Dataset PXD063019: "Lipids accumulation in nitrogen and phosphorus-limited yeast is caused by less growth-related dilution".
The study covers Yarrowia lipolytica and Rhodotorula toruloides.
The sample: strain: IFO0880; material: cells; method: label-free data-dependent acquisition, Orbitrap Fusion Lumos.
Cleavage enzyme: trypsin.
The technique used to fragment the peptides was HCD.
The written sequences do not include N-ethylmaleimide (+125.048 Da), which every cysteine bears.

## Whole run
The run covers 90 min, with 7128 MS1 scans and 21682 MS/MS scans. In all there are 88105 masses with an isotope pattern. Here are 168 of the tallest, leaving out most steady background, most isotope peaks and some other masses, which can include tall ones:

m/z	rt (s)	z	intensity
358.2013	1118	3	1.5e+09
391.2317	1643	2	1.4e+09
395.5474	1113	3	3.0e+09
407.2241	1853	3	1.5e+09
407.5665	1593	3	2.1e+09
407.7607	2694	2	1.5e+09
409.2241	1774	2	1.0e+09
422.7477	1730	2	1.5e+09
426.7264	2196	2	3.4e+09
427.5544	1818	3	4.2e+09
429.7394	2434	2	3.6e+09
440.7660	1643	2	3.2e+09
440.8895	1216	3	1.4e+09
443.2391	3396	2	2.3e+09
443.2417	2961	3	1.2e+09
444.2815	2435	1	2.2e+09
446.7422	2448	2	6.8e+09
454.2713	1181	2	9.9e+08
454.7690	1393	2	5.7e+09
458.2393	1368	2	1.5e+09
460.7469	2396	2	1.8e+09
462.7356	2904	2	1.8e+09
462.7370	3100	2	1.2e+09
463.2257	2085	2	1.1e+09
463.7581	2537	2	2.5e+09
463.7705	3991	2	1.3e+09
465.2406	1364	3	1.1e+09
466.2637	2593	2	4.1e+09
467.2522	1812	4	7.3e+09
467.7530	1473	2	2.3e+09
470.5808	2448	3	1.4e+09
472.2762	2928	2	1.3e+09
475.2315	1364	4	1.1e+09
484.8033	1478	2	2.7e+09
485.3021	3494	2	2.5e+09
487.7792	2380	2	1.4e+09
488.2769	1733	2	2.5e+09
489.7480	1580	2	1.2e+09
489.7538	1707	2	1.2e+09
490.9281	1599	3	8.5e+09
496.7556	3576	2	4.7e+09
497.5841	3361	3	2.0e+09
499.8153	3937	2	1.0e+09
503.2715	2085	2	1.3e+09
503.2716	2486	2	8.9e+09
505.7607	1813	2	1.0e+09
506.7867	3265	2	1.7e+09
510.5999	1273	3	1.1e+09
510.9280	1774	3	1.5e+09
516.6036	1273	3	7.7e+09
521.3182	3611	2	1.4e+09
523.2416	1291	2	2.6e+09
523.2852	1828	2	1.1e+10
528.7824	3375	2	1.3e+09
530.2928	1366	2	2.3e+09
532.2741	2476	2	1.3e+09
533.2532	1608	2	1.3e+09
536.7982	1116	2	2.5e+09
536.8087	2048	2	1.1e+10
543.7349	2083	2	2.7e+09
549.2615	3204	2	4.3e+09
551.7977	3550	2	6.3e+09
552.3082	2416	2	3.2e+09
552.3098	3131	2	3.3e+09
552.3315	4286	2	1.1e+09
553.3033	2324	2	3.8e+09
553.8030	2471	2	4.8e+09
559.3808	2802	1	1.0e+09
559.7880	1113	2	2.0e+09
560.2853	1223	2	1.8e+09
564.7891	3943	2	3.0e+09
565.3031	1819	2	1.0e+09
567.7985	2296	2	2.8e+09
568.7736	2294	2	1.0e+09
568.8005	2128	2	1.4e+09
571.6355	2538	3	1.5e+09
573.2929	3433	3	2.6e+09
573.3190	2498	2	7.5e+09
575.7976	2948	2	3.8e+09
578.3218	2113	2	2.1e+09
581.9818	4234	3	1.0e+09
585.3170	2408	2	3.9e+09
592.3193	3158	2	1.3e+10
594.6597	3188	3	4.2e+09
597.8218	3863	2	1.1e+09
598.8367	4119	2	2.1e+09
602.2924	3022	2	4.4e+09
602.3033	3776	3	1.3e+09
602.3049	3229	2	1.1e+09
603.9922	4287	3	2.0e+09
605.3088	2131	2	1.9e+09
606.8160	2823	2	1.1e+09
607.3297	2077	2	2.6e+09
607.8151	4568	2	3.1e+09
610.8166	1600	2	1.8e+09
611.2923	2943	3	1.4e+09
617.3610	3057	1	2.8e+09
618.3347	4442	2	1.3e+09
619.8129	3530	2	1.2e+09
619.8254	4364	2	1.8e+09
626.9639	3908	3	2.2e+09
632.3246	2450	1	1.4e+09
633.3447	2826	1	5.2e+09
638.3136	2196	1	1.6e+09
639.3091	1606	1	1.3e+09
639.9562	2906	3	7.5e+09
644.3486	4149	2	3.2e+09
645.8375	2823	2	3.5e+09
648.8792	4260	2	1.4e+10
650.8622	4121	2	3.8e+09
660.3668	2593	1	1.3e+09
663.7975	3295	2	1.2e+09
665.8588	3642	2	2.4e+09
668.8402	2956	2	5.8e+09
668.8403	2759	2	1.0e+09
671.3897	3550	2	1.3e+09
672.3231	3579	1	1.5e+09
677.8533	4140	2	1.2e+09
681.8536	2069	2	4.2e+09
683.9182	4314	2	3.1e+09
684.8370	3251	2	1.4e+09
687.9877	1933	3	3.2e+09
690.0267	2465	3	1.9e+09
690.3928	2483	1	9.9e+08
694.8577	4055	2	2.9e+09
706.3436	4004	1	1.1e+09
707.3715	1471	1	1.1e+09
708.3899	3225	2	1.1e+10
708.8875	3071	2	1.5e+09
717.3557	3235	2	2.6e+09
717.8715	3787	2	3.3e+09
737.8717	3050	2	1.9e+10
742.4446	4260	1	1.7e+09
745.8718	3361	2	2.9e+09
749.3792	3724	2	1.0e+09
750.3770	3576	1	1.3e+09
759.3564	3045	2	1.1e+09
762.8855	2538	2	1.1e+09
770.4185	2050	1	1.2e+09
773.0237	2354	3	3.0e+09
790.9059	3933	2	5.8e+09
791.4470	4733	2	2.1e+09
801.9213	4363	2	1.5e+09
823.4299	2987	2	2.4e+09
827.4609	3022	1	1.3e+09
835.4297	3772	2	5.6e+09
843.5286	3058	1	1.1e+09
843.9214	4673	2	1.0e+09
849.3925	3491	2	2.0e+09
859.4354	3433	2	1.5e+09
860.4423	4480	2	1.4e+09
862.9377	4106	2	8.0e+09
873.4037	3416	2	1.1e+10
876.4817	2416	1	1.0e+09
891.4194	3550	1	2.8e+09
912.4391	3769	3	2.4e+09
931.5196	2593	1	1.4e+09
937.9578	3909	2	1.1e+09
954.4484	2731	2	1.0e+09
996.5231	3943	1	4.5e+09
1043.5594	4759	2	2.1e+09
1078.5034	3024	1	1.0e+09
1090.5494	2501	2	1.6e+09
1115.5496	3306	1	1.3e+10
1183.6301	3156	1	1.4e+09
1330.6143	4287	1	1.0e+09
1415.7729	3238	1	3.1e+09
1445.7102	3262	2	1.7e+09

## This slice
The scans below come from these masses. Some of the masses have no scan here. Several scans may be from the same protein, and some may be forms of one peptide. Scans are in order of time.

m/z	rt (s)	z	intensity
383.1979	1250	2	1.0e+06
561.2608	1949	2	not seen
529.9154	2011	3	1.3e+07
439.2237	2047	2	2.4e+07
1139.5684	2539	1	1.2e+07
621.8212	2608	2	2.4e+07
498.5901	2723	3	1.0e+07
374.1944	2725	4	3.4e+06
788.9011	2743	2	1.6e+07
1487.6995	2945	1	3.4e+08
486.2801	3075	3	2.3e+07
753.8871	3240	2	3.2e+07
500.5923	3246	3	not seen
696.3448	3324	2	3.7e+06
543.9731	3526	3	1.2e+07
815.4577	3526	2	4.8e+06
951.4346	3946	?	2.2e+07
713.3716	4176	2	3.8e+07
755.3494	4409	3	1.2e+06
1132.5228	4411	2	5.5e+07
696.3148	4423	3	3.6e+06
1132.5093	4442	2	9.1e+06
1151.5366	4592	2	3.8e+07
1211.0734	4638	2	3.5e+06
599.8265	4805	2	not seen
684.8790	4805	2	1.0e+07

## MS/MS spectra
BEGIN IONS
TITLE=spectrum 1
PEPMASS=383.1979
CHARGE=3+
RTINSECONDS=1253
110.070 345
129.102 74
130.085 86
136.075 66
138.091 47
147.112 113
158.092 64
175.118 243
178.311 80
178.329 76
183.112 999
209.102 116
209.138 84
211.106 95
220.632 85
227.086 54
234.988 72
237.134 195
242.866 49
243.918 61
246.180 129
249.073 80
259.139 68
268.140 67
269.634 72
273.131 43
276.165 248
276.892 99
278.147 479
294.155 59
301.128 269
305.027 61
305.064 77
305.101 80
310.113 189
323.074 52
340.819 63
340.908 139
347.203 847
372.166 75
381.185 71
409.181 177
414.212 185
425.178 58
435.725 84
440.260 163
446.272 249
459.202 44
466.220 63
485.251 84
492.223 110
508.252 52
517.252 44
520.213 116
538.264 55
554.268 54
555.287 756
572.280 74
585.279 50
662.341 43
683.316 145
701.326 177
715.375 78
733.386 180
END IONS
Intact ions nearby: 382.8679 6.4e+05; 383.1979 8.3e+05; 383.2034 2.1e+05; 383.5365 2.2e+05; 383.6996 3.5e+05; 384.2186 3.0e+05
What each peak is:
ion	m/z
immonium H	110.070
immonium Y	136.075
y1-NH3+	158.092
y1+	175.118
b2-H2O+	259.139
y2+	276.165
y3+	347.203
internal YHA	372.166
b3+	414.212
internal HASE	425.178
y8++	435.725
y4+	446.272
b4+	485.251
y9-H2O++	508.252
y9++	517.252
b5-H2O+	554.268
b5+	572.280
y6+	662.341
b6-H2O+	683.316
b6+	701.326
y7-H2O+	715.375
y7+	733.386
Leading candidate: LYHASEVATR picked at isotope +1 (90%)
Source protein: BY PROTMAP: gi|647395030|emb|CDR36266.1| RHTO0S01e17876g1_1 [Rhodosporidium toruloides] (FGENESH: predicted gene_1.809, A0A0K3C7W9)

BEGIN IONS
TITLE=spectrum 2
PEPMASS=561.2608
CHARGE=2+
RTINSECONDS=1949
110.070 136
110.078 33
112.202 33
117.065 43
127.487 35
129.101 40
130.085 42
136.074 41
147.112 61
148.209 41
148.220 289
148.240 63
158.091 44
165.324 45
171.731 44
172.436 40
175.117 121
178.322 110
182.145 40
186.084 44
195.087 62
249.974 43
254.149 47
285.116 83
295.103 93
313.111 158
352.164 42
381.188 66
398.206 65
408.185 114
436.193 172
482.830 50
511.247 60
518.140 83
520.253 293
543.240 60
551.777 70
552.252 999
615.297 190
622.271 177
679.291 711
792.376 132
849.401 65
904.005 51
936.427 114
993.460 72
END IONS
What each peak is:
ion	m/z
a2+	158.091
y1+	175.117
b2+	186.084
b4-NH3+	313.111
y3+	436.193
precursor-H2O++	552.252
y5-CH4SO+	615.297
y4+	622.271
y5+	679.291
y6+	792.376
y8+	936.427
Leading candidate: QGGSLGWM[Oxidation]NR (99%)
Source protein: Peptidyl-prolyl cis-trans isomerase (RHTO0S_02e14532g, A0A061AJU6)

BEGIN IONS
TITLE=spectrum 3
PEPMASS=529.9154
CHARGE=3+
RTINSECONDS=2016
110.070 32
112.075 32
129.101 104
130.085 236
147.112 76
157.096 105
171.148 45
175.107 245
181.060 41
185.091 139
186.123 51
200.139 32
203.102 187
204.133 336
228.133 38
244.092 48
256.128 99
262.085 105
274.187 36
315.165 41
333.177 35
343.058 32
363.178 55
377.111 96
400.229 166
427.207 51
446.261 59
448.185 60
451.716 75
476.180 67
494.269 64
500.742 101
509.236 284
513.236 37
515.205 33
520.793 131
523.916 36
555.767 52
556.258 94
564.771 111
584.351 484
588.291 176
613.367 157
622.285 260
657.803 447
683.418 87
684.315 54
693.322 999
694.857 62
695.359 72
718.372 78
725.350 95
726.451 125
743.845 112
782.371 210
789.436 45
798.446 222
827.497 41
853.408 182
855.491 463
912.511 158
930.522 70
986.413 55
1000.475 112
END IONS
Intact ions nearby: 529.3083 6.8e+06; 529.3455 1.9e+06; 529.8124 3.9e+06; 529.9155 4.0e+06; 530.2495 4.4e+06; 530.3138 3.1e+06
What each peak is:
ion	m/z
immonium H	110.070
a2+	175.107
b2-H2O+	185.091
b2+	203.102
internal DQ	244.092
b3-H2O+	256.128
y6++	363.178
y3+	400.229
y8++	427.207
y9++	500.742
precursor-H2O+++	523.916
y10-NH3++	556.258
y10++	564.771
y5+	588.291
y11++	622.285
y12++	657.803
y13-H2O++	684.315
y13++	693.322
y6+	725.350
y14++	743.845
y7+	782.371
y8+	853.408
y9+	1000.475
Leading candidate: TTAADQFAGHGMPQR (99%)
Source protein: RHTO0S03e04390g1_1 (RHTO0S_03e04390g, A0A061AKR2)
Apparently also in the isolation window: IRTLELEGK [z=2] - y1+ 147.112, y2+ 204.133, y3+ 333.177, y4+ 446.261, b5+ 613.367, b6+ 726.451, y7+ 789.436, b7+ 855.491, b8+ 912.511

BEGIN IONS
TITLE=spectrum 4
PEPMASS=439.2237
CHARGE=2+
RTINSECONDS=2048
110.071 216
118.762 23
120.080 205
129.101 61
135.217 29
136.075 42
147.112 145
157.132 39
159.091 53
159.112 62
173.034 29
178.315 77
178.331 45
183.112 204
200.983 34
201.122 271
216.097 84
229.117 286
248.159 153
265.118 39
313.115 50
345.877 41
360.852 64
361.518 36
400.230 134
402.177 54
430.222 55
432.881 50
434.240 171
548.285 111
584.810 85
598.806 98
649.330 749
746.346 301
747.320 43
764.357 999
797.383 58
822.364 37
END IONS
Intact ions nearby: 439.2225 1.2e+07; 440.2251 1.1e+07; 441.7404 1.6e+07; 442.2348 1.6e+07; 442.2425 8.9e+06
What each peak is:
ion	m/z
y1-H2O+	129.101
y1+	147.112
immonium W	159.091
a2+	201.122
internal TN	216.097
b2+	229.117
y2+	248.159
internal TNW	402.177
precursor-H2O++	430.222
y3+	434.240
y4+	548.285
y5+	649.330
y6-H2O+	746.346
y6-NH3+	747.320
y6+	764.357
Leading candidate: LDTNWTK (99%)
Source protein: BY PROTMAP: gi|647395030|emb|CDR36266.1| RHTO0S01e17876g1_1 [Rhodosporidium toruloides] (FGENESH: predicted gene_1.809, A0A0K3C7W9)

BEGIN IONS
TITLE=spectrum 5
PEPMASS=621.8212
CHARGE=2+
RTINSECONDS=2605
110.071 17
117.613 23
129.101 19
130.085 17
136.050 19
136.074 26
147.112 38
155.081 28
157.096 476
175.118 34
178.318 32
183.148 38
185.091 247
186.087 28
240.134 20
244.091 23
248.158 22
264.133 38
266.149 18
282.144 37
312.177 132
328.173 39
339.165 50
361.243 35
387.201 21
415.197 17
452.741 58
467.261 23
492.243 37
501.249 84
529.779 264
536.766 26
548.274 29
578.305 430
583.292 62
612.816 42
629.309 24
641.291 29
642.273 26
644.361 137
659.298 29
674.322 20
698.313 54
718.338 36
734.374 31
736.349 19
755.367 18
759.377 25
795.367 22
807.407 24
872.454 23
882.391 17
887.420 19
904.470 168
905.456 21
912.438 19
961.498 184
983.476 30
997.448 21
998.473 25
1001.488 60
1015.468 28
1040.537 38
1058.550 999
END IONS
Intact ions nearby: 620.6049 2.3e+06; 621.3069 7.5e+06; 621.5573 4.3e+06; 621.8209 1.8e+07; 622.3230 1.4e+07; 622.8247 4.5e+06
What each peak is:
ion	m/z
y1-H2O+	129.101
y1-NH3+	130.085
immonium Y	136.074
y1+	147.112
internal PG	155.081
a2+	157.096
b2+	185.091
y2+	248.158
b3-H2O+	264.133
b3+	282.144
b4+	339.165
y3+	361.243
internal PGPY	415.197
y8++	452.741
y10++	529.779
y11++	578.305
precursor-H2O++	612.816
y6+	644.361
b9+	882.391
y8+	904.470
y9+	961.498
y10-H2O+	1040.537
y10+	1058.550
Leading candidate: SPPGPYPADLTK (99%)
Source protein: BY PROTMAP: gi|647398749|emb|CDR42963.1| RHTO0S07e05930g1_1 [Rhodosporidium toruloides] (FGENESH: predicted gene_7.176, A0A0K3CHB9)

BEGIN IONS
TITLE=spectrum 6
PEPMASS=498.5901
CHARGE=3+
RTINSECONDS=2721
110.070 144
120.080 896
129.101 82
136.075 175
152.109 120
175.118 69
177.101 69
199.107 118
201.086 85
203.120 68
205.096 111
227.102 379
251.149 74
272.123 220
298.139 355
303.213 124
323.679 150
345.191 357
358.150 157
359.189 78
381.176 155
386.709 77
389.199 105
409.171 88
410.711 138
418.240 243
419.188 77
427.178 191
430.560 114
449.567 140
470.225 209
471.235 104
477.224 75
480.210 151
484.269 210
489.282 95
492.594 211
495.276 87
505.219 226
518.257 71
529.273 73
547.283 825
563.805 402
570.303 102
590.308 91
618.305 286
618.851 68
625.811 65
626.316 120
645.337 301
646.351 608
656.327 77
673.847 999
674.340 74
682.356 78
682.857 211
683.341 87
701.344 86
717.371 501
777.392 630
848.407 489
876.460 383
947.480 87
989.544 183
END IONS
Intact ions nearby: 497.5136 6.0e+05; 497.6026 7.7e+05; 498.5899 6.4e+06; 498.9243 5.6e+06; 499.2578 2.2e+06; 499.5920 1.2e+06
What each peak is:
ion	m/z
immonium H	110.070
immonium F	120.080
y1-H2O+	129.101
immonium Y	136.075
y2++	152.109
a2+	177.101
b2+	205.096
internal HI	251.149
y2+	303.213
y5++	323.679
internal GYH	358.150
b6++	359.189
y6++	389.199
y3+	418.240
y10+++	430.560
y11+++	449.567
internal GYHI	471.235
a4+	477.224
y8++	495.276
b4+	505.219
y4-H2O+	529.273
y4+	547.283
y9++	563.805
a5+	590.308
b5+	618.305
y10++	645.337
y5+	646.351
y11++	673.847
b6+	717.371
y6+	777.392
b7+	848.407
y7+	876.460
b8+	947.480
y8+	989.544
Leading candidate: FGYHIVMVEDRK (99%)
Source protein: Peptidyl-prolyl cis-trans isomerase (RHTO0S_02e14532g, A0A061AJU6)

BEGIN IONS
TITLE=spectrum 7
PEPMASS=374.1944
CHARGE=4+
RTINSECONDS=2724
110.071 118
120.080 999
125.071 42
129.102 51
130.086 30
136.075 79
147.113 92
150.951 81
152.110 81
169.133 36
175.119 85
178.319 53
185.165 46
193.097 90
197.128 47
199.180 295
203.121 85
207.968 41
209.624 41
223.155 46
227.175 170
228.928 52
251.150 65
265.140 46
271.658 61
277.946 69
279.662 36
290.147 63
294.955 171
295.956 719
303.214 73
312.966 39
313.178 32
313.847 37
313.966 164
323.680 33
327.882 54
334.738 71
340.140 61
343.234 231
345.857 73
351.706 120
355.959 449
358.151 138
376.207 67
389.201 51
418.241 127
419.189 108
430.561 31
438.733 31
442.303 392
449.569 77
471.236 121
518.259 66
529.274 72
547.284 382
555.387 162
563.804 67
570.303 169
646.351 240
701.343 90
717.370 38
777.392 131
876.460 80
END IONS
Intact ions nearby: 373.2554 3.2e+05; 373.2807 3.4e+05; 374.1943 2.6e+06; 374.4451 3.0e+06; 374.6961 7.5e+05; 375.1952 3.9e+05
The same neutral mass as scan 6, in a different charge state and at about the same time. Shared peaks include that scan's y5+, y5++, y6+, y6++, y7+, y9++, y10+++ and y11+++.
What each peak is:
ion	m/z
immonium H	110.071
immonium F	120.080
y1-H2O+	129.102
y1-NH3+	130.086
immonium Y	136.075
y1+	147.113
y2++	152.110
y3++	209.624
y4-H2O++	265.140
y2+	303.214
y5++	323.680
internal GYH	358.151
y9+++	376.207
y6++	389.201
y3+	418.241
y10+++	430.561
y7++	438.733
y11+++	449.569
internal GYHI	471.236
y4-H2O+	529.274
y4+	547.284
y9++	563.804
y5+	646.351
b6+	717.370
y6+	777.392
y7+	876.460
Leading candidate: FGYHIVMVEDRK (99%)
Source protein: Peptidyl-prolyl cis-trans isomerase (RHTO0S_02e14532g, A0A061AJU6)

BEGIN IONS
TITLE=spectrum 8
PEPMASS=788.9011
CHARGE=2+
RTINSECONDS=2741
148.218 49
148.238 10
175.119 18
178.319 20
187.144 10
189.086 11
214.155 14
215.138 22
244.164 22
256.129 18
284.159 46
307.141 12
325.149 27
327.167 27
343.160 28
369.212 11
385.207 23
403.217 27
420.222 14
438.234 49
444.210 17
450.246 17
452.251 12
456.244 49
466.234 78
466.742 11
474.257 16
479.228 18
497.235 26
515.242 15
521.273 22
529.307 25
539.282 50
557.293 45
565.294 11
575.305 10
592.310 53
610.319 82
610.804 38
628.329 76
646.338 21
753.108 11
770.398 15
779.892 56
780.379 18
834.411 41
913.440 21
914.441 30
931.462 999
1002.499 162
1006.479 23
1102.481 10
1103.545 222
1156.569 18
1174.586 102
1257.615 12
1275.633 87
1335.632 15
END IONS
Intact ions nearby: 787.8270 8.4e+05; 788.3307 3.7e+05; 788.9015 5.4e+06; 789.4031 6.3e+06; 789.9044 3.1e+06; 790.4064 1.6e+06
What each peak is:
ion	m/z
y1+	175.119
internal TI-CO	187.144
b2+	189.086
internal TI	215.138
internal PSA	256.129
b3-H2O+	284.159
b4-H2O+	385.207
b4+	403.217
y3+	450.246
b5-H2O+	456.244
y8++	466.234
b5+	474.257
b6-H2O+	557.293
b6+	575.305
b7-H2O+	628.329
b7+	646.338
precursor-H2O++	779.892
y7+	834.411
y8-NH3+	914.441
y8+	931.462
y9+	1002.499
y10+	1103.545
y11-H2O+	1156.569
y11+	1174.586
y12-H2O+	1257.615
y12+	1275.633
Leading candidate: STITATAPPSAEFQR (99%)
Source protein: 21S rRNA pseudouridine(2819) synthase (FGENESH: predicted gene_9.384, A0A0K3CKF7)

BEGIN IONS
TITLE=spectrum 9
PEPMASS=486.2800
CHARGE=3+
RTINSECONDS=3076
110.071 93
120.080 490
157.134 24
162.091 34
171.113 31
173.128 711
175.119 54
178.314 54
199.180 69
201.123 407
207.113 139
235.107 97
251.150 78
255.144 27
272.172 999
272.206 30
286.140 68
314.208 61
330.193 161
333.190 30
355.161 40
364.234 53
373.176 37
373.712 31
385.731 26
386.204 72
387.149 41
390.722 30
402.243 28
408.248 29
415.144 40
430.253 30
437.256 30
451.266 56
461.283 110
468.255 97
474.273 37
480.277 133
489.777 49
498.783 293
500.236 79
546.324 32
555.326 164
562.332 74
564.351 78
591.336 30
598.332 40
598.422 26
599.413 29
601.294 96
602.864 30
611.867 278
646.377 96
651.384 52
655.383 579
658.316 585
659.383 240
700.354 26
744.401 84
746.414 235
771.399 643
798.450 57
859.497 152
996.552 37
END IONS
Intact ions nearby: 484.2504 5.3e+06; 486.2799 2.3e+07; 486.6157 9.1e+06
What each peak is:
ion	m/z
immonium H	110.071
immonium F	120.080
internal SL-CO	173.128
internal SL	201.123
a2+	207.113
b2+	235.107
internal LH	251.150
internal SPT	286.140
internal SLL	314.208
y6++	330.193
internal LLH	364.234
y7++	373.712
b7-H2O++	390.722
y11+++	408.248
y8++	430.253
y12+++	437.256
internal SLLH	451.266
precursor-H2O+++	480.277
b9-H2O++	489.777
b9++	498.783
y10-H2O++	546.324
y10++	555.326
y5+	562.332
b5+	598.332
y11-H2O++	602.864
y11++	611.867
y12-H2O++	646.377
y12++	655.383
y6+	659.383
y7+	746.414
b7+	798.450
y8+	859.497
b9+	996.552
Leading candidate: FSLLHLSPTTGRK (99%)
Source protein: 21S rRNA pseudouridine(2819) synthase (FGENESH: predicted gene_9.384, A0A0K3CKF7)

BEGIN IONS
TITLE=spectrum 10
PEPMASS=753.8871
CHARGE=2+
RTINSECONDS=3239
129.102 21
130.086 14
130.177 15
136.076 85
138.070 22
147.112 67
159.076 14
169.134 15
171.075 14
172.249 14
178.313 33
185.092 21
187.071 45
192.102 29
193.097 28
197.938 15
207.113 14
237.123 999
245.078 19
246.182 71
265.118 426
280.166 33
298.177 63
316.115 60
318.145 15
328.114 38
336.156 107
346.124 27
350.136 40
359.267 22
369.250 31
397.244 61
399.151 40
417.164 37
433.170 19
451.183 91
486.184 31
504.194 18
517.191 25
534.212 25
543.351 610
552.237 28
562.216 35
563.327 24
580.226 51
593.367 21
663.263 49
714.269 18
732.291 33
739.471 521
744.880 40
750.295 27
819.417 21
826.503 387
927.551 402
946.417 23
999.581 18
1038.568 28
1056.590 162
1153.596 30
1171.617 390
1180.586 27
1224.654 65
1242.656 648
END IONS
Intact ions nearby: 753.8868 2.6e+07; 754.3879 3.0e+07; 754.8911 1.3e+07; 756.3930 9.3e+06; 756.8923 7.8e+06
What each peak is:
ion	m/z
y1-H2O+	129.102
y1-NH3+	130.086
immonium Y	136.076
y1+	147.112
internal AD-CO	159.076
internal SP	185.092
internal AD	187.071
a2+	237.123
internal DE	245.078
y2+	246.182
b2+	265.118
internal PSI-H2O	280.166
internal PSI	298.177
internal ADE	316.115
b3-H2O+	318.145
internal DET-H2O	328.114
b3+	336.156
internal DET	346.124
internal YAD	350.136
y3+	359.267
internal VPSI	397.244
internal ADET	417.164
b4-H2O+	433.170
b4+	451.183
y5+	543.351
b5-H2O+	562.216
b5+	580.226
internal PVPSIV	593.367
b6-H2O+	663.263
y7+	739.471
precursor-H2O++	744.880
b7-H2O+	750.295
y8+	826.503
y9+	927.551
b9-H2O+	946.417
y10+	1056.590
y11+	1171.617
y12-H2O+	1224.654
y12+	1242.656
Leading candidate: TYADETSPVPSIVK (99%)
Source protein: NADH:ubiquinone oxidoreductase 30kDa subunit domain-containing protein (AAT19DRAFT_11702, A0A2S9ZWC2)

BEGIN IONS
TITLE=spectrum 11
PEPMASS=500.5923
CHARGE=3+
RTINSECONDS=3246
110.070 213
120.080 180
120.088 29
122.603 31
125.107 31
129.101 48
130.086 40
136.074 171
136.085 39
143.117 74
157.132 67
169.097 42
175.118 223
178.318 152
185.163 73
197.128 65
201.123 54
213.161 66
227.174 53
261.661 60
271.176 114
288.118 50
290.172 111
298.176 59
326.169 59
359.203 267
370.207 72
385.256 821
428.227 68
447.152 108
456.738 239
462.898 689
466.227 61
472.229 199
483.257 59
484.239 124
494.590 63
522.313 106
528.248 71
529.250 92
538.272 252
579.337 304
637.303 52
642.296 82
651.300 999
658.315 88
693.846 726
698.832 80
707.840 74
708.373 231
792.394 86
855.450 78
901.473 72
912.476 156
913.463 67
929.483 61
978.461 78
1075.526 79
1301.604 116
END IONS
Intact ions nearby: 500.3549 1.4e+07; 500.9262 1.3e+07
What each peak is:
ion	m/z
immonium H	110.070
immonium F	120.080
immonium Y	136.074
y1+	175.118
internal LT[Dehydrated]	197.128
b2+	227.174
y4++	261.661
y2-NH3+	271.176
y5++	290.172
y3+	385.256
y7++	428.227
y8++	456.738
y12+++	462.898
precursor-H2O+++	494.590
y4+	522.313
y9++	538.272
y5+	579.337
y11++	637.303
y12++	693.846
y6+	708.373
b7+	792.394
y7+	855.450
y8+	912.476
b9+	978.461
y9+	1075.526
Leading candidate: ILT[Dehydrated]DYGFEGHPLR (50%) / ILTD[Dehydrated]YGFEGHPLR (40%)
Localization is not certain.
Source protein: NADH:ubiquinone oxidoreductase 30kDa subunit domain-containing protein (AAT19DRAFT_11702, A0A2S9ZWC2)

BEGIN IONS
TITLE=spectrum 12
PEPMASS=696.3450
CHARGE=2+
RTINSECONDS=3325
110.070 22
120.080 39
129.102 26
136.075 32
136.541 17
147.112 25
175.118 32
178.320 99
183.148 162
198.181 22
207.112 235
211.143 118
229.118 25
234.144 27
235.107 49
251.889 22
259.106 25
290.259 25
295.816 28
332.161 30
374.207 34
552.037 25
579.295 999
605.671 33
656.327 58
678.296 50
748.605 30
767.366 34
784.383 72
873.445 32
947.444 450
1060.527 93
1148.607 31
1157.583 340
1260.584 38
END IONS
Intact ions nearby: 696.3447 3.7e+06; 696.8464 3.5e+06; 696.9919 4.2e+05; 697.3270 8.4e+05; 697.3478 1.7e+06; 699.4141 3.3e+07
What each peak is:
ion	m/z
immonium F	120.080
y1-H2O+	129.102
immonium Y	136.075
y1+	147.112
internal PI-CO	183.148
a2+	207.112
internal PI	211.143
y2+	234.144
b2+	235.107
b3+	332.161
internal PIY	374.207
y10++	579.295
y6+	656.327
y7+	784.383
y8+	947.444
y9+	1060.527
y10+	1157.583
Leading candidate: SFPIYQSSTFSK (99%)
Source protein: BY PROTMAP: gi|647398749|emb|CDR42963.1| RHTO0S07e05930g1_1 [Rhodosporidium toruloides] (FGENESH: predicted gene_7.176, A0A0K3CHB9)

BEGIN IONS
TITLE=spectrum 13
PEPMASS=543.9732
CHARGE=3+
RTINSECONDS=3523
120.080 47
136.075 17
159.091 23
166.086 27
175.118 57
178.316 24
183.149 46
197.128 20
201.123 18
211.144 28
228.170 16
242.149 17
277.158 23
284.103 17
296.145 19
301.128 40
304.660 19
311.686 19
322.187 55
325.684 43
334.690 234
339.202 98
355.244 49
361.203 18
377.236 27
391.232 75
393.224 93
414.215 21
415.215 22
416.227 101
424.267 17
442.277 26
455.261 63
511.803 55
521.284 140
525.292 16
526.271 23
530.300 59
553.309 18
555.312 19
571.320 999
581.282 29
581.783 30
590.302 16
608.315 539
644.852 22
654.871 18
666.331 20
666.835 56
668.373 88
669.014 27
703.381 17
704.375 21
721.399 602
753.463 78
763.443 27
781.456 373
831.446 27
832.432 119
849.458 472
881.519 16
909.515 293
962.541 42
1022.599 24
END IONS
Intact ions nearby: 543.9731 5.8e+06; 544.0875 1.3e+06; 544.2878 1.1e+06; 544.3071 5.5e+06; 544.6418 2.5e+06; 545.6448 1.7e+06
What each peak is:
ion	m/z
b2-NH3++	120.080
y1+	175.118
internal PL-CO	183.149
internal LS	201.123
internal PL	211.144
internal LQ	242.149
b5-H2O++	277.158
y5-NH3++	296.145
y5++	304.660
y2+	322.187
b6-H2O++	325.684
b6++	334.690
internal PLQ	339.202
b3+	355.244
y6++	361.203
b7++	391.232
y3+	393.224
y7-H2O++	416.227
b4-H2O+	424.267
b4+	442.277
b8++	455.261
b9++	511.803
y4+	521.284
y9++	530.300
b5-H2O+	553.309
b5+	571.320
y5-H2O+	590.302
y5+	608.315
b12++	654.871
b6+	668.373
y6-H2O+	703.381
y6-NH3+	704.375
y6+	721.399
a7+	753.463
b7-H2O+	763.443
b7+	781.456
y7-H2O+	831.446
y7-NH3+	832.432
y7+	849.458
a8+	881.519
b8+	909.515
y8+	962.541
b9+	1022.599
Leading candidate: RVVSEPLQLSQAFR (99%)
Source protein: NADH:ubiquinone oxidoreductase 30kDa subunit domain-containing protein (AAT19DRAFT_11702, A0A2S9ZWC2)

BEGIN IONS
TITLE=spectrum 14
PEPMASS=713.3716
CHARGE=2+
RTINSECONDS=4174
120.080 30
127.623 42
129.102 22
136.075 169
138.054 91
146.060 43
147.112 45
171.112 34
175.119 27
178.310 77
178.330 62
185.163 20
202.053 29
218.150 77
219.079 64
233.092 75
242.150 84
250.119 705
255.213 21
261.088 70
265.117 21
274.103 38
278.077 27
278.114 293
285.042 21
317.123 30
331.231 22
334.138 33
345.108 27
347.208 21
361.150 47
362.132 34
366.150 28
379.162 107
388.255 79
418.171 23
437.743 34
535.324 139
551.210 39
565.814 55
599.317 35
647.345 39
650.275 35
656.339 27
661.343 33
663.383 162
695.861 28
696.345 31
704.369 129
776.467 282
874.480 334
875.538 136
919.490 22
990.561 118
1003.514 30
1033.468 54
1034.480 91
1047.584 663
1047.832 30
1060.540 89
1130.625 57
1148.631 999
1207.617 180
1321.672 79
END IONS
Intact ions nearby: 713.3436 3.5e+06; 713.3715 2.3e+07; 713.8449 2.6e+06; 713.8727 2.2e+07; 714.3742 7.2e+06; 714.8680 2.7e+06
What each peak is:
ion	m/z
immonium F	120.080
y1-H2O+	129.102
immonium Y	136.075
y1+	147.112
internal GL	171.112
y2+	218.150
internal LQ	242.150
a2+	250.119
b2-NH3+	261.088
internal YT	265.117
internal TGD	274.103
b2+	278.114
y3+	331.231
b3-H2O+	361.150
b3-NH3+	362.132
b3+	379.162
y4+	388.255
b4-H2O+	418.171
y5+	535.324
b5+	551.210
y11-H2O++	565.814
y12-H2O++	647.345
b6+	650.275
y6+	663.383
precursor-H2O++	704.369
y7+	776.467
y8+	875.538
y9+	990.561
y10+	1047.584
y11-H2O+	1130.625
y11+	1148.631
Leading candidate: NYTGDVLQFGLAK (99%)
Source protein: BY PROTMAP: gi|472586991|gb|EMS24490.1| glycerone kinase [Rhodosporidium toruloides NP11] gi|647394824|emb|CDR36058.1| RHTO0S01e13278g1_1 [Rhodosporidium toruloides] (FGENESH: predicted gene_2.317, A0A0K3C9I8)

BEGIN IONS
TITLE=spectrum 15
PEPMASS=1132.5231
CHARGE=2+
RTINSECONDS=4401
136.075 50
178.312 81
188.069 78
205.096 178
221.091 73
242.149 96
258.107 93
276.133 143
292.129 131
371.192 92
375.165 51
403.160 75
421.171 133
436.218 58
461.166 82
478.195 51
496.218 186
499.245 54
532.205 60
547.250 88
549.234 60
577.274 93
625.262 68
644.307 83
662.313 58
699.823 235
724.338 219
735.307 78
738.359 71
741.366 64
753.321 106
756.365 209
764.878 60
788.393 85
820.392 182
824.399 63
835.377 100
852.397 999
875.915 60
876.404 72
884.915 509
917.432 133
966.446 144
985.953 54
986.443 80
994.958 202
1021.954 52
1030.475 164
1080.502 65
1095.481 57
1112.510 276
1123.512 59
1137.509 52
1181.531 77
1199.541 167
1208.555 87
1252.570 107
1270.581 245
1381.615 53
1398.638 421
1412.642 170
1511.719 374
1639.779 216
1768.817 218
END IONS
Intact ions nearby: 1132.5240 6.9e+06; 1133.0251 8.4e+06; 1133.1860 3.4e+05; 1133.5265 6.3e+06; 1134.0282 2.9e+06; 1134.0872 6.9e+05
What each peak is:
ion	m/z
immonium Y	136.075
y1+	205.096
internal YG	221.091
internal QL	242.149
internal QE	258.107
y2+	276.133
internal YGA	292.129
internal LQE	371.192
internal QEY-H2O	403.160
internal QEY	421.171
internal QEYG	478.195
y4+	496.218
internal PYSAQ	547.250
b5+	577.274
y5+	625.262
b12++	699.823
b6+	724.338
y6-H2O+	735.307
internal PVEHFQ	738.359
y6+	753.321
b13++	756.365
b14++	820.392
a7+	824.399
b7-NH3+	835.377
b7+	852.397
b15-H2O++	875.915
b15-NH3++	876.404
b15++	884.915
b16++	966.446
b17-H2O++	985.953
b17-NH3++	986.443
b17++	994.958
b18-NH3++	1021.954
b18++	1030.475
b9-NH3+	1095.481
b9+	1112.510
precursor-H2O++	1123.512
b10-H2O+	1181.531
b10+	1199.541
b11-H2O+	1252.570
b11+	1270.581
b12-NH3+	1381.615
b12+	1398.638
y12+	1412.642
b13+	1511.719
b14+	1639.779
b15+	1768.817
Leading candidate: NPVEHFQPYSAQLQEYGAW (99%)
Source protein: NADH:ubiquinone oxidoreductase 30kDa subunit domain-containing protein (AAT19DRAFT_11702, A0A2S9ZWC2)

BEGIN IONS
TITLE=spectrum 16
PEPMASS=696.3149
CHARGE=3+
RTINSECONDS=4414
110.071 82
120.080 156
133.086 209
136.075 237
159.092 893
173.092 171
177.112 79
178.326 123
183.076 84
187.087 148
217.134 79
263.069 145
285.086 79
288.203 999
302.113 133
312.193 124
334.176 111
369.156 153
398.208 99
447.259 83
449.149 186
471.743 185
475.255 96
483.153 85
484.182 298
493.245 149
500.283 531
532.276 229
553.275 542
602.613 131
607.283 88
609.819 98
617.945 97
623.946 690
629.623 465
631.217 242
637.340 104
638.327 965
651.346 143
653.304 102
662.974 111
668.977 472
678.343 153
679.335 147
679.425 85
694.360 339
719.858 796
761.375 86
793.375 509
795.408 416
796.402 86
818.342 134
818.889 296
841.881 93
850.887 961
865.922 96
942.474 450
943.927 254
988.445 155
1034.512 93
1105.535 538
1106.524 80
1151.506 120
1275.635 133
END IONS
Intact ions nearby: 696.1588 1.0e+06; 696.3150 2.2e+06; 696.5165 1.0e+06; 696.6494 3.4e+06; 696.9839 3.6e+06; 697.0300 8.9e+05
What each peak is:
ion	m/z
immonium H	110.071
immonium F	120.080
immonium Y	136.075
immonium W	159.092
a2+	173.092
b2-H2O+	183.076
internal DM[Oxidation]	263.069
y2+	288.203
internal WD	302.113
internal YGI	334.176
b3-H2O+	369.156
y7++	398.208
internal WDM[Oxidation]	449.149
y8++	471.743
internal DM[Oxidation]YG	483.153
b4-H2O+	484.182
y4+	500.283
y9++	553.275
y10++	609.819
y15+++	629.623
b5-H2O+	631.217
y5+	637.340
y11++	638.327
y16+++	653.304
y6+	694.360
y12++	719.858
y13-CH4SO++	761.375
y13++	793.375
y7+	795.408
y14-CH4SO++	818.889
y14-H2O++	841.881
y14++	850.887
y8+	942.474
y15++	943.927
y9+	1105.535
y11+	1275.635
Leading candidate: EAWDM[Oxidation]YGIYFTGHPDLR (99%)
Source protein: NADH:ubiquinone oxidoreductase 30kDa subunit domain-containing protein (AAT19DRAFT_11702, A0A2S9ZWC2)

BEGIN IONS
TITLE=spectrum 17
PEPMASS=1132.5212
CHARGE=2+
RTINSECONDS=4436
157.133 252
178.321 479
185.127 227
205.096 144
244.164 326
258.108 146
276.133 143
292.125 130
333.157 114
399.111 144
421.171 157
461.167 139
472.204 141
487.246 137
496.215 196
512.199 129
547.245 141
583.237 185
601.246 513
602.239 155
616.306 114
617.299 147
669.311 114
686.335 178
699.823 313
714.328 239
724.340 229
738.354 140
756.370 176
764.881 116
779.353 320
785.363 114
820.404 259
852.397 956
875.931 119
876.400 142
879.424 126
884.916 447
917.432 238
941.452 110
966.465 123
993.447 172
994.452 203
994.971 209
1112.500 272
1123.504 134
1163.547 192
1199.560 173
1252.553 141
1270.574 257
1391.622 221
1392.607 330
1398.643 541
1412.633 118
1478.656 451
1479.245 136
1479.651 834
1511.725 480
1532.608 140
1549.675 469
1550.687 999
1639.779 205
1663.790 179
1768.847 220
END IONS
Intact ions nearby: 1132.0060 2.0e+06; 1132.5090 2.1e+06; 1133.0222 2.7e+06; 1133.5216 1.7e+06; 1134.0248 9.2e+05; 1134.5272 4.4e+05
The same precursor as scan 15. Recurring here: that scan's b15+, b15++, b16++, b17++, y1+, y2+, y4+ and y12+.
What each peak is:
ion	m/z
y1+	205.096
y2+	276.133
y3+	333.157
internal QEY	421.171
y4+	496.215
b12++	699.823
b6+	724.340
internal PVEHFQ	738.354
b13++	756.370
b14++	820.404
b7+	852.397
b15-NH3++	876.400
b15++	884.916
b16++	966.465
y8+	994.452
b17++	994.971
b9+	1112.500
precursor-H2O++	1123.504
b10+	1199.560
b11-H2O+	1252.553
b11+	1270.574
b12+	1398.643
y12+	1412.633
b13+	1511.725
b14+	1639.779
b15+	1768.847
Leading candidate: NPVEHFQPYSAQLQEYGAW (99%)
Source protein: NADH:ubiquinone oxidoreductase 30kDa subunit domain-containing protein (AAT19DRAFT_11702, A0A2S9ZWC2)

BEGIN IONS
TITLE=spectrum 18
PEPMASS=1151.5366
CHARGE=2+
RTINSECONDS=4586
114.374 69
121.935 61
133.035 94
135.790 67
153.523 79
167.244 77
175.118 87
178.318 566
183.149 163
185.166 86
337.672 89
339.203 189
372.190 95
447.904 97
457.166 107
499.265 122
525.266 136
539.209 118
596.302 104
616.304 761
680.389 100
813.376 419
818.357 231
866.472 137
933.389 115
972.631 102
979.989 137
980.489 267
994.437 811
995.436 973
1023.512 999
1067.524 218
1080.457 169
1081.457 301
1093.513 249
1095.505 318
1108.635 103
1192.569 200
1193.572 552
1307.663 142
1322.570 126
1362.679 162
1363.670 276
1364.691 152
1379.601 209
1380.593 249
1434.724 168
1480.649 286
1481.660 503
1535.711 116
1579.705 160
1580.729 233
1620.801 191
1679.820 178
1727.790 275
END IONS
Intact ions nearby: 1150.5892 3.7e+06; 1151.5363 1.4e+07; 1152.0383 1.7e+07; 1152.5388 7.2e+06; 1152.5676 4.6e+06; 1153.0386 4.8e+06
What each peak is: none
Leading candidate: no confident match

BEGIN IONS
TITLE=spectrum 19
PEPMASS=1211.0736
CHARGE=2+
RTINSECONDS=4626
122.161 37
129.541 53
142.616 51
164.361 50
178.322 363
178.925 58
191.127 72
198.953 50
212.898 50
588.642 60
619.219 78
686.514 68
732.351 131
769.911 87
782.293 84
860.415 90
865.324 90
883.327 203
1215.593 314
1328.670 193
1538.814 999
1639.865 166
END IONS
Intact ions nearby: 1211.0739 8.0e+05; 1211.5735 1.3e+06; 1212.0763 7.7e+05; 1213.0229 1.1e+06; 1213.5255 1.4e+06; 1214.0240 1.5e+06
What each peak is:
ion	m/z
b6+	619.219
y6+	732.351
y13++	769.911
y7+	860.415
b8-H2O+	865.324
b8+	883.327
y10+	1215.593
y11+	1328.670
y13+	1538.814
y14+	1639.865
Leading candidate: TDTADDYTPLLNQLQAEEVER (90%)
Source protein: SNF5 / SMARCB1 / INI1-domain containing protein (FGENESH: predicted gene_9.289, A0A0K3CK67)

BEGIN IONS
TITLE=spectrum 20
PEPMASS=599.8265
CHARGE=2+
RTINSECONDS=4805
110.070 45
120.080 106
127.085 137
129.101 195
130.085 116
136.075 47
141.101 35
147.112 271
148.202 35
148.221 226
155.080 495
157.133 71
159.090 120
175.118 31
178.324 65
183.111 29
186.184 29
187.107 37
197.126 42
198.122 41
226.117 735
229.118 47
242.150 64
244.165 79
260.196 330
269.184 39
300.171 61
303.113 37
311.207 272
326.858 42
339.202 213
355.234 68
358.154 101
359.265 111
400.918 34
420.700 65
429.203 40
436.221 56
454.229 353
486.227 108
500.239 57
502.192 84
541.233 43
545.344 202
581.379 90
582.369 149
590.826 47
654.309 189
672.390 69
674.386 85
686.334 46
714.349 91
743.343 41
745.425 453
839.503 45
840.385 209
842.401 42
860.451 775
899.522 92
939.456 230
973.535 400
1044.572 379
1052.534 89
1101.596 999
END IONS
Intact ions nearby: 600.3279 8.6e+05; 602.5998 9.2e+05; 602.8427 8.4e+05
What each peak is:
ion	m/z
a2+	127.085
y1-H2O+	129.101
y1-NH3+	130.085
y1+	147.112
b2+	155.080
immonium W	159.090
a3+	198.122
b3+	226.117
internal LD	229.118
internal GAL	242.150
y2+	260.196
a4+	311.207
b4+	339.202
y3+	359.265
b5-H2O+	436.221
b5+	454.229
internal DAEW	502.192
y4+	545.344
precursor-H2O++	590.826
b7+	654.309
y5+	674.386
y6+	745.425
b8+	840.385
y7+	860.451
b9+	939.456
y8+	973.535
y9+	1044.572
b10+	1052.534
y10+	1101.596
Leading candidate: PGALDAEWVLK (99%)
Source protein: Uncharacterized protein (AAT19DRAFT_11598, A0A2S9ZW12)

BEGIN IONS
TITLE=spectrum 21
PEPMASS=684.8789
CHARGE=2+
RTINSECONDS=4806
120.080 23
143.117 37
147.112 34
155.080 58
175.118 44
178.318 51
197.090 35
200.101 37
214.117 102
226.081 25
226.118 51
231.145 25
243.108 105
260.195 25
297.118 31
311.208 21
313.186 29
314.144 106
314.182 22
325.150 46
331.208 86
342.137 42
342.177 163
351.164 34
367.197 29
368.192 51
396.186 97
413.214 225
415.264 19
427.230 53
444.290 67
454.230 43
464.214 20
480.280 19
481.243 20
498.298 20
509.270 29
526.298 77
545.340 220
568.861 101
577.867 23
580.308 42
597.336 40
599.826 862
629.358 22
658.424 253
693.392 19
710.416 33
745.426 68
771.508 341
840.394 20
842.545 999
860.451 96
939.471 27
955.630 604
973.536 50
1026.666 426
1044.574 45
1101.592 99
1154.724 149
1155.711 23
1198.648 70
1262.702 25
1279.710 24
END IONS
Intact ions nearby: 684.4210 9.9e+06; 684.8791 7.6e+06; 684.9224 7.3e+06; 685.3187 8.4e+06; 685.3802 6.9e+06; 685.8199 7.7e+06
Relative to scan 20, this peptide measures about 170.10 Da heavier. The peaks in common include scan 20's y1+, y2+, y4+, y6+, y7+, y8+, y9+ and y10+.
What each peak is:
ion	m/z
a2+	143.117
y1+	147.112
internal PGA	226.118
y2+	260.195
internal PGALD	454.230
y4+	545.340
y11++	599.826
y6+	745.426
y7+	860.451
y8+	973.536
y9+	1044.574
y10+	1101.592
y11+	1198.648
Leading candidate: GIPGALDAEWVLK (99%)
Source protein: Uncharacterized protein (AAT19DRAFT_11598, A0A2S9ZW12)
Apparently also in the isolation window: VNQAIALITIGVR [z=2] - y1+ 175.118, b2+ 214.117, y3+ 331.208, b3+ 342.177, b4+ 413.214, y4+ 444.290, b5+ 526.298, b6+ 597.336, y6+ 658.424, b7+ 710.416, y7+ 771.508, y8+ 842.545, y9+ 955.630, y10+ 1026.666, y11+ 1154.724

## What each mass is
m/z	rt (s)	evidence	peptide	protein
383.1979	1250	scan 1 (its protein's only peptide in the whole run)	LYHASEVATR picked at isotope +1	BY PROTMAP: gi|647395030|emb|CDR36266.1| RHTO0S01e17876g1_1 [Rhodosporidium toruloides] (A0A0K3C7W9) (rests on one peptide)
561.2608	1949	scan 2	QGGSLGWM[Oxidation]NR	Peptidyl-prolyl cis-trans isomerase (A0A061AJU6)
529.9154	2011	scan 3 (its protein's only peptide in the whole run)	TTAADQFAGHGMPQR	RHTO0S03e04390g1_1 (A0A061AKR2) (rests on one peptide)
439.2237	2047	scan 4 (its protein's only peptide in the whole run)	LDTNWTK	BY PROTMAP: gi|647395030|emb|CDR36266.1| RHTO0S01e17876g1_1 [Rhodosporidium toruloides] (A0A0K3C7W9) (rests on one peptide)
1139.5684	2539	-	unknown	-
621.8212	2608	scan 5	SPPGPYPADLTK	BY PROTMAP: gi|647398749|emb|CDR42963.1| RHTO0S07e05930g1_1 [Rhodosporidium toruloides] (A0A0K3CHB9)
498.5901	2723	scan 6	FGYHIVMVEDRK	Peptidyl-prolyl cis-trans isomerase (A0A061AJU6)
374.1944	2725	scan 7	FGYHIVMVEDRK	Peptidyl-prolyl cis-trans isomerase (A0A061AJU6)
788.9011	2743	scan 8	STITATAPPSAEFQR	21S rRNA pseudouridine(2819) synthase (A0A0K3CKF7)
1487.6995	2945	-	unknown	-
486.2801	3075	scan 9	FSLLHLSPTTGRK	21S rRNA pseudouridine(2819) synthase (A0A0K3CKF7)
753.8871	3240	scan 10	TYADETSPVPSIVK	NADH:ubiquinone oxidoreductase 30kDa subunit domain-containing protein (A0A2S9ZWC2)
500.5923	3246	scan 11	ILT[Dehydrated]DYGFEGHPLR (site uncertain)	NADH:ubiquinone oxidoreductase 30kDa subunit domain-containing protein (A0A2S9ZWC2)
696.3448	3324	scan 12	SFPIYQSSTFSK	BY PROTMAP: gi|647398749|emb|CDR42963.1| RHTO0S07e05930g1_1 [Rhodosporidium toruloides] (A0A0K3CHB9)
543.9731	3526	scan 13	RVVSEPLQLSQAFR	NADH:ubiquinone oxidoreductase 30kDa subunit domain-containing protein (A0A2S9ZWC2)
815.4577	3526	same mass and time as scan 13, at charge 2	RVVSEPLQLSQAFR	NADH:ubiquinone oxidoreductase 30kDa subunit domain-containing protein (A0A2S9ZWC2)
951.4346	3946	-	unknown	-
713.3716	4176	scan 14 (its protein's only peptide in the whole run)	NYTGDVLQFGLAK	BY PROTMAP: gi|472586991|gb|EMS24490.1| glycerone kinase [Rhodosporidium toruloides NP11] gi|647394824|emb|CDR36058.1| RHTO0S01e13278g1_1 [Rhodosporidium toruloides] (A0A0K3C9I8) (rests on one peptide)
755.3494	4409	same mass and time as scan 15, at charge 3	NPVEHFQPYSAQLQEYGAW	NADH:ubiquinone oxidoreductase 30kDa subunit domain-containing protein (A0A2S9ZWC2)
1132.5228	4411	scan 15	NPVEHFQPYSAQLQEYGAW	NADH:ubiquinone oxidoreductase 30kDa subunit domain-containing protein (A0A2S9ZWC2)
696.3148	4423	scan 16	EAWDM[Oxidation]YGIYFTGHPDLR	NADH:ubiquinone oxidoreductase 30kDa subunit domain-containing protein (A0A2S9ZWC2)
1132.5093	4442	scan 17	NPVEHFQPYSAQLQEYGAW	NADH:ubiquinone oxidoreductase 30kDa subunit domain-containing protein (A0A2S9ZWC2)
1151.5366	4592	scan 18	unknown	-
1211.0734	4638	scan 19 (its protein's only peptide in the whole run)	TDTADDYTPLLNQLQAEEVER	SNF5 / SMARCB1 / INI1-domain containing protein (A0A0K3CK67) (rests on one peptide)
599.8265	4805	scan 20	PGALDAEWVLK	Uncharacterized protein (A0A2S9ZW12)
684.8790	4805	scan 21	GIPGALDAEWVLK	Uncharacterized protein (A0A2S9ZW12)

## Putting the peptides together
- Scans 1 and 4: 2 peptides of BY PROTMAP: gi|647395030|emb|CDR36266.1| RHTO0S01e17876g1_1 [Rhodosporidium toruloides] (FGENESH: predicted gene_1.809, A0A0K3C7W9). These scans cover residues 893-902 and 1172-1178 of its 1341 residues.
- Scans 2, 6 and 7: 2 peptides of Peptidyl-prolyl cis-trans isomerase (RHTO0S_02e14532g, A0A061AJU6). These scans cover residues 104-113 and 144-155 of its 155 residues.
- Scans 5 and 12: 2 peptides of BY PROTMAP: gi|647398749|emb|CDR42963.1| RHTO0S07e05930g1_1 [Rhodosporidium toruloides] (FGENESH: predicted gene_7.176, A0A0K3CHB9). These scans cover residues 119-130 and 202-213 of its 448 residues.
- Scans 8 and 9: 2 peptides of 21S rRNA pseudouridine(2819) synthase (FGENESH: predicted gene_9.384, A0A0K3CKF7). These scans cover residues 181-193 and 254-268 of its 283 residues.
- Scans 10, 11, 13, 15, 16 and 17: 5 peptides of NADH:ubiquinone oxidoreductase 30kDa subunit domain-containing protein (AAT19DRAFT_11702, A0A2S9ZWC2). These scans cover residues 60-78, 158-171, 182-198, 200-212 and 231-244 of its 289 residues.
- Scans 20 and 21: 2 peptides of Uncharacterized protein (AAT19DRAFT_11598, A0A2S9ZW12). These scans cover residues 436-448 of its 717 residues.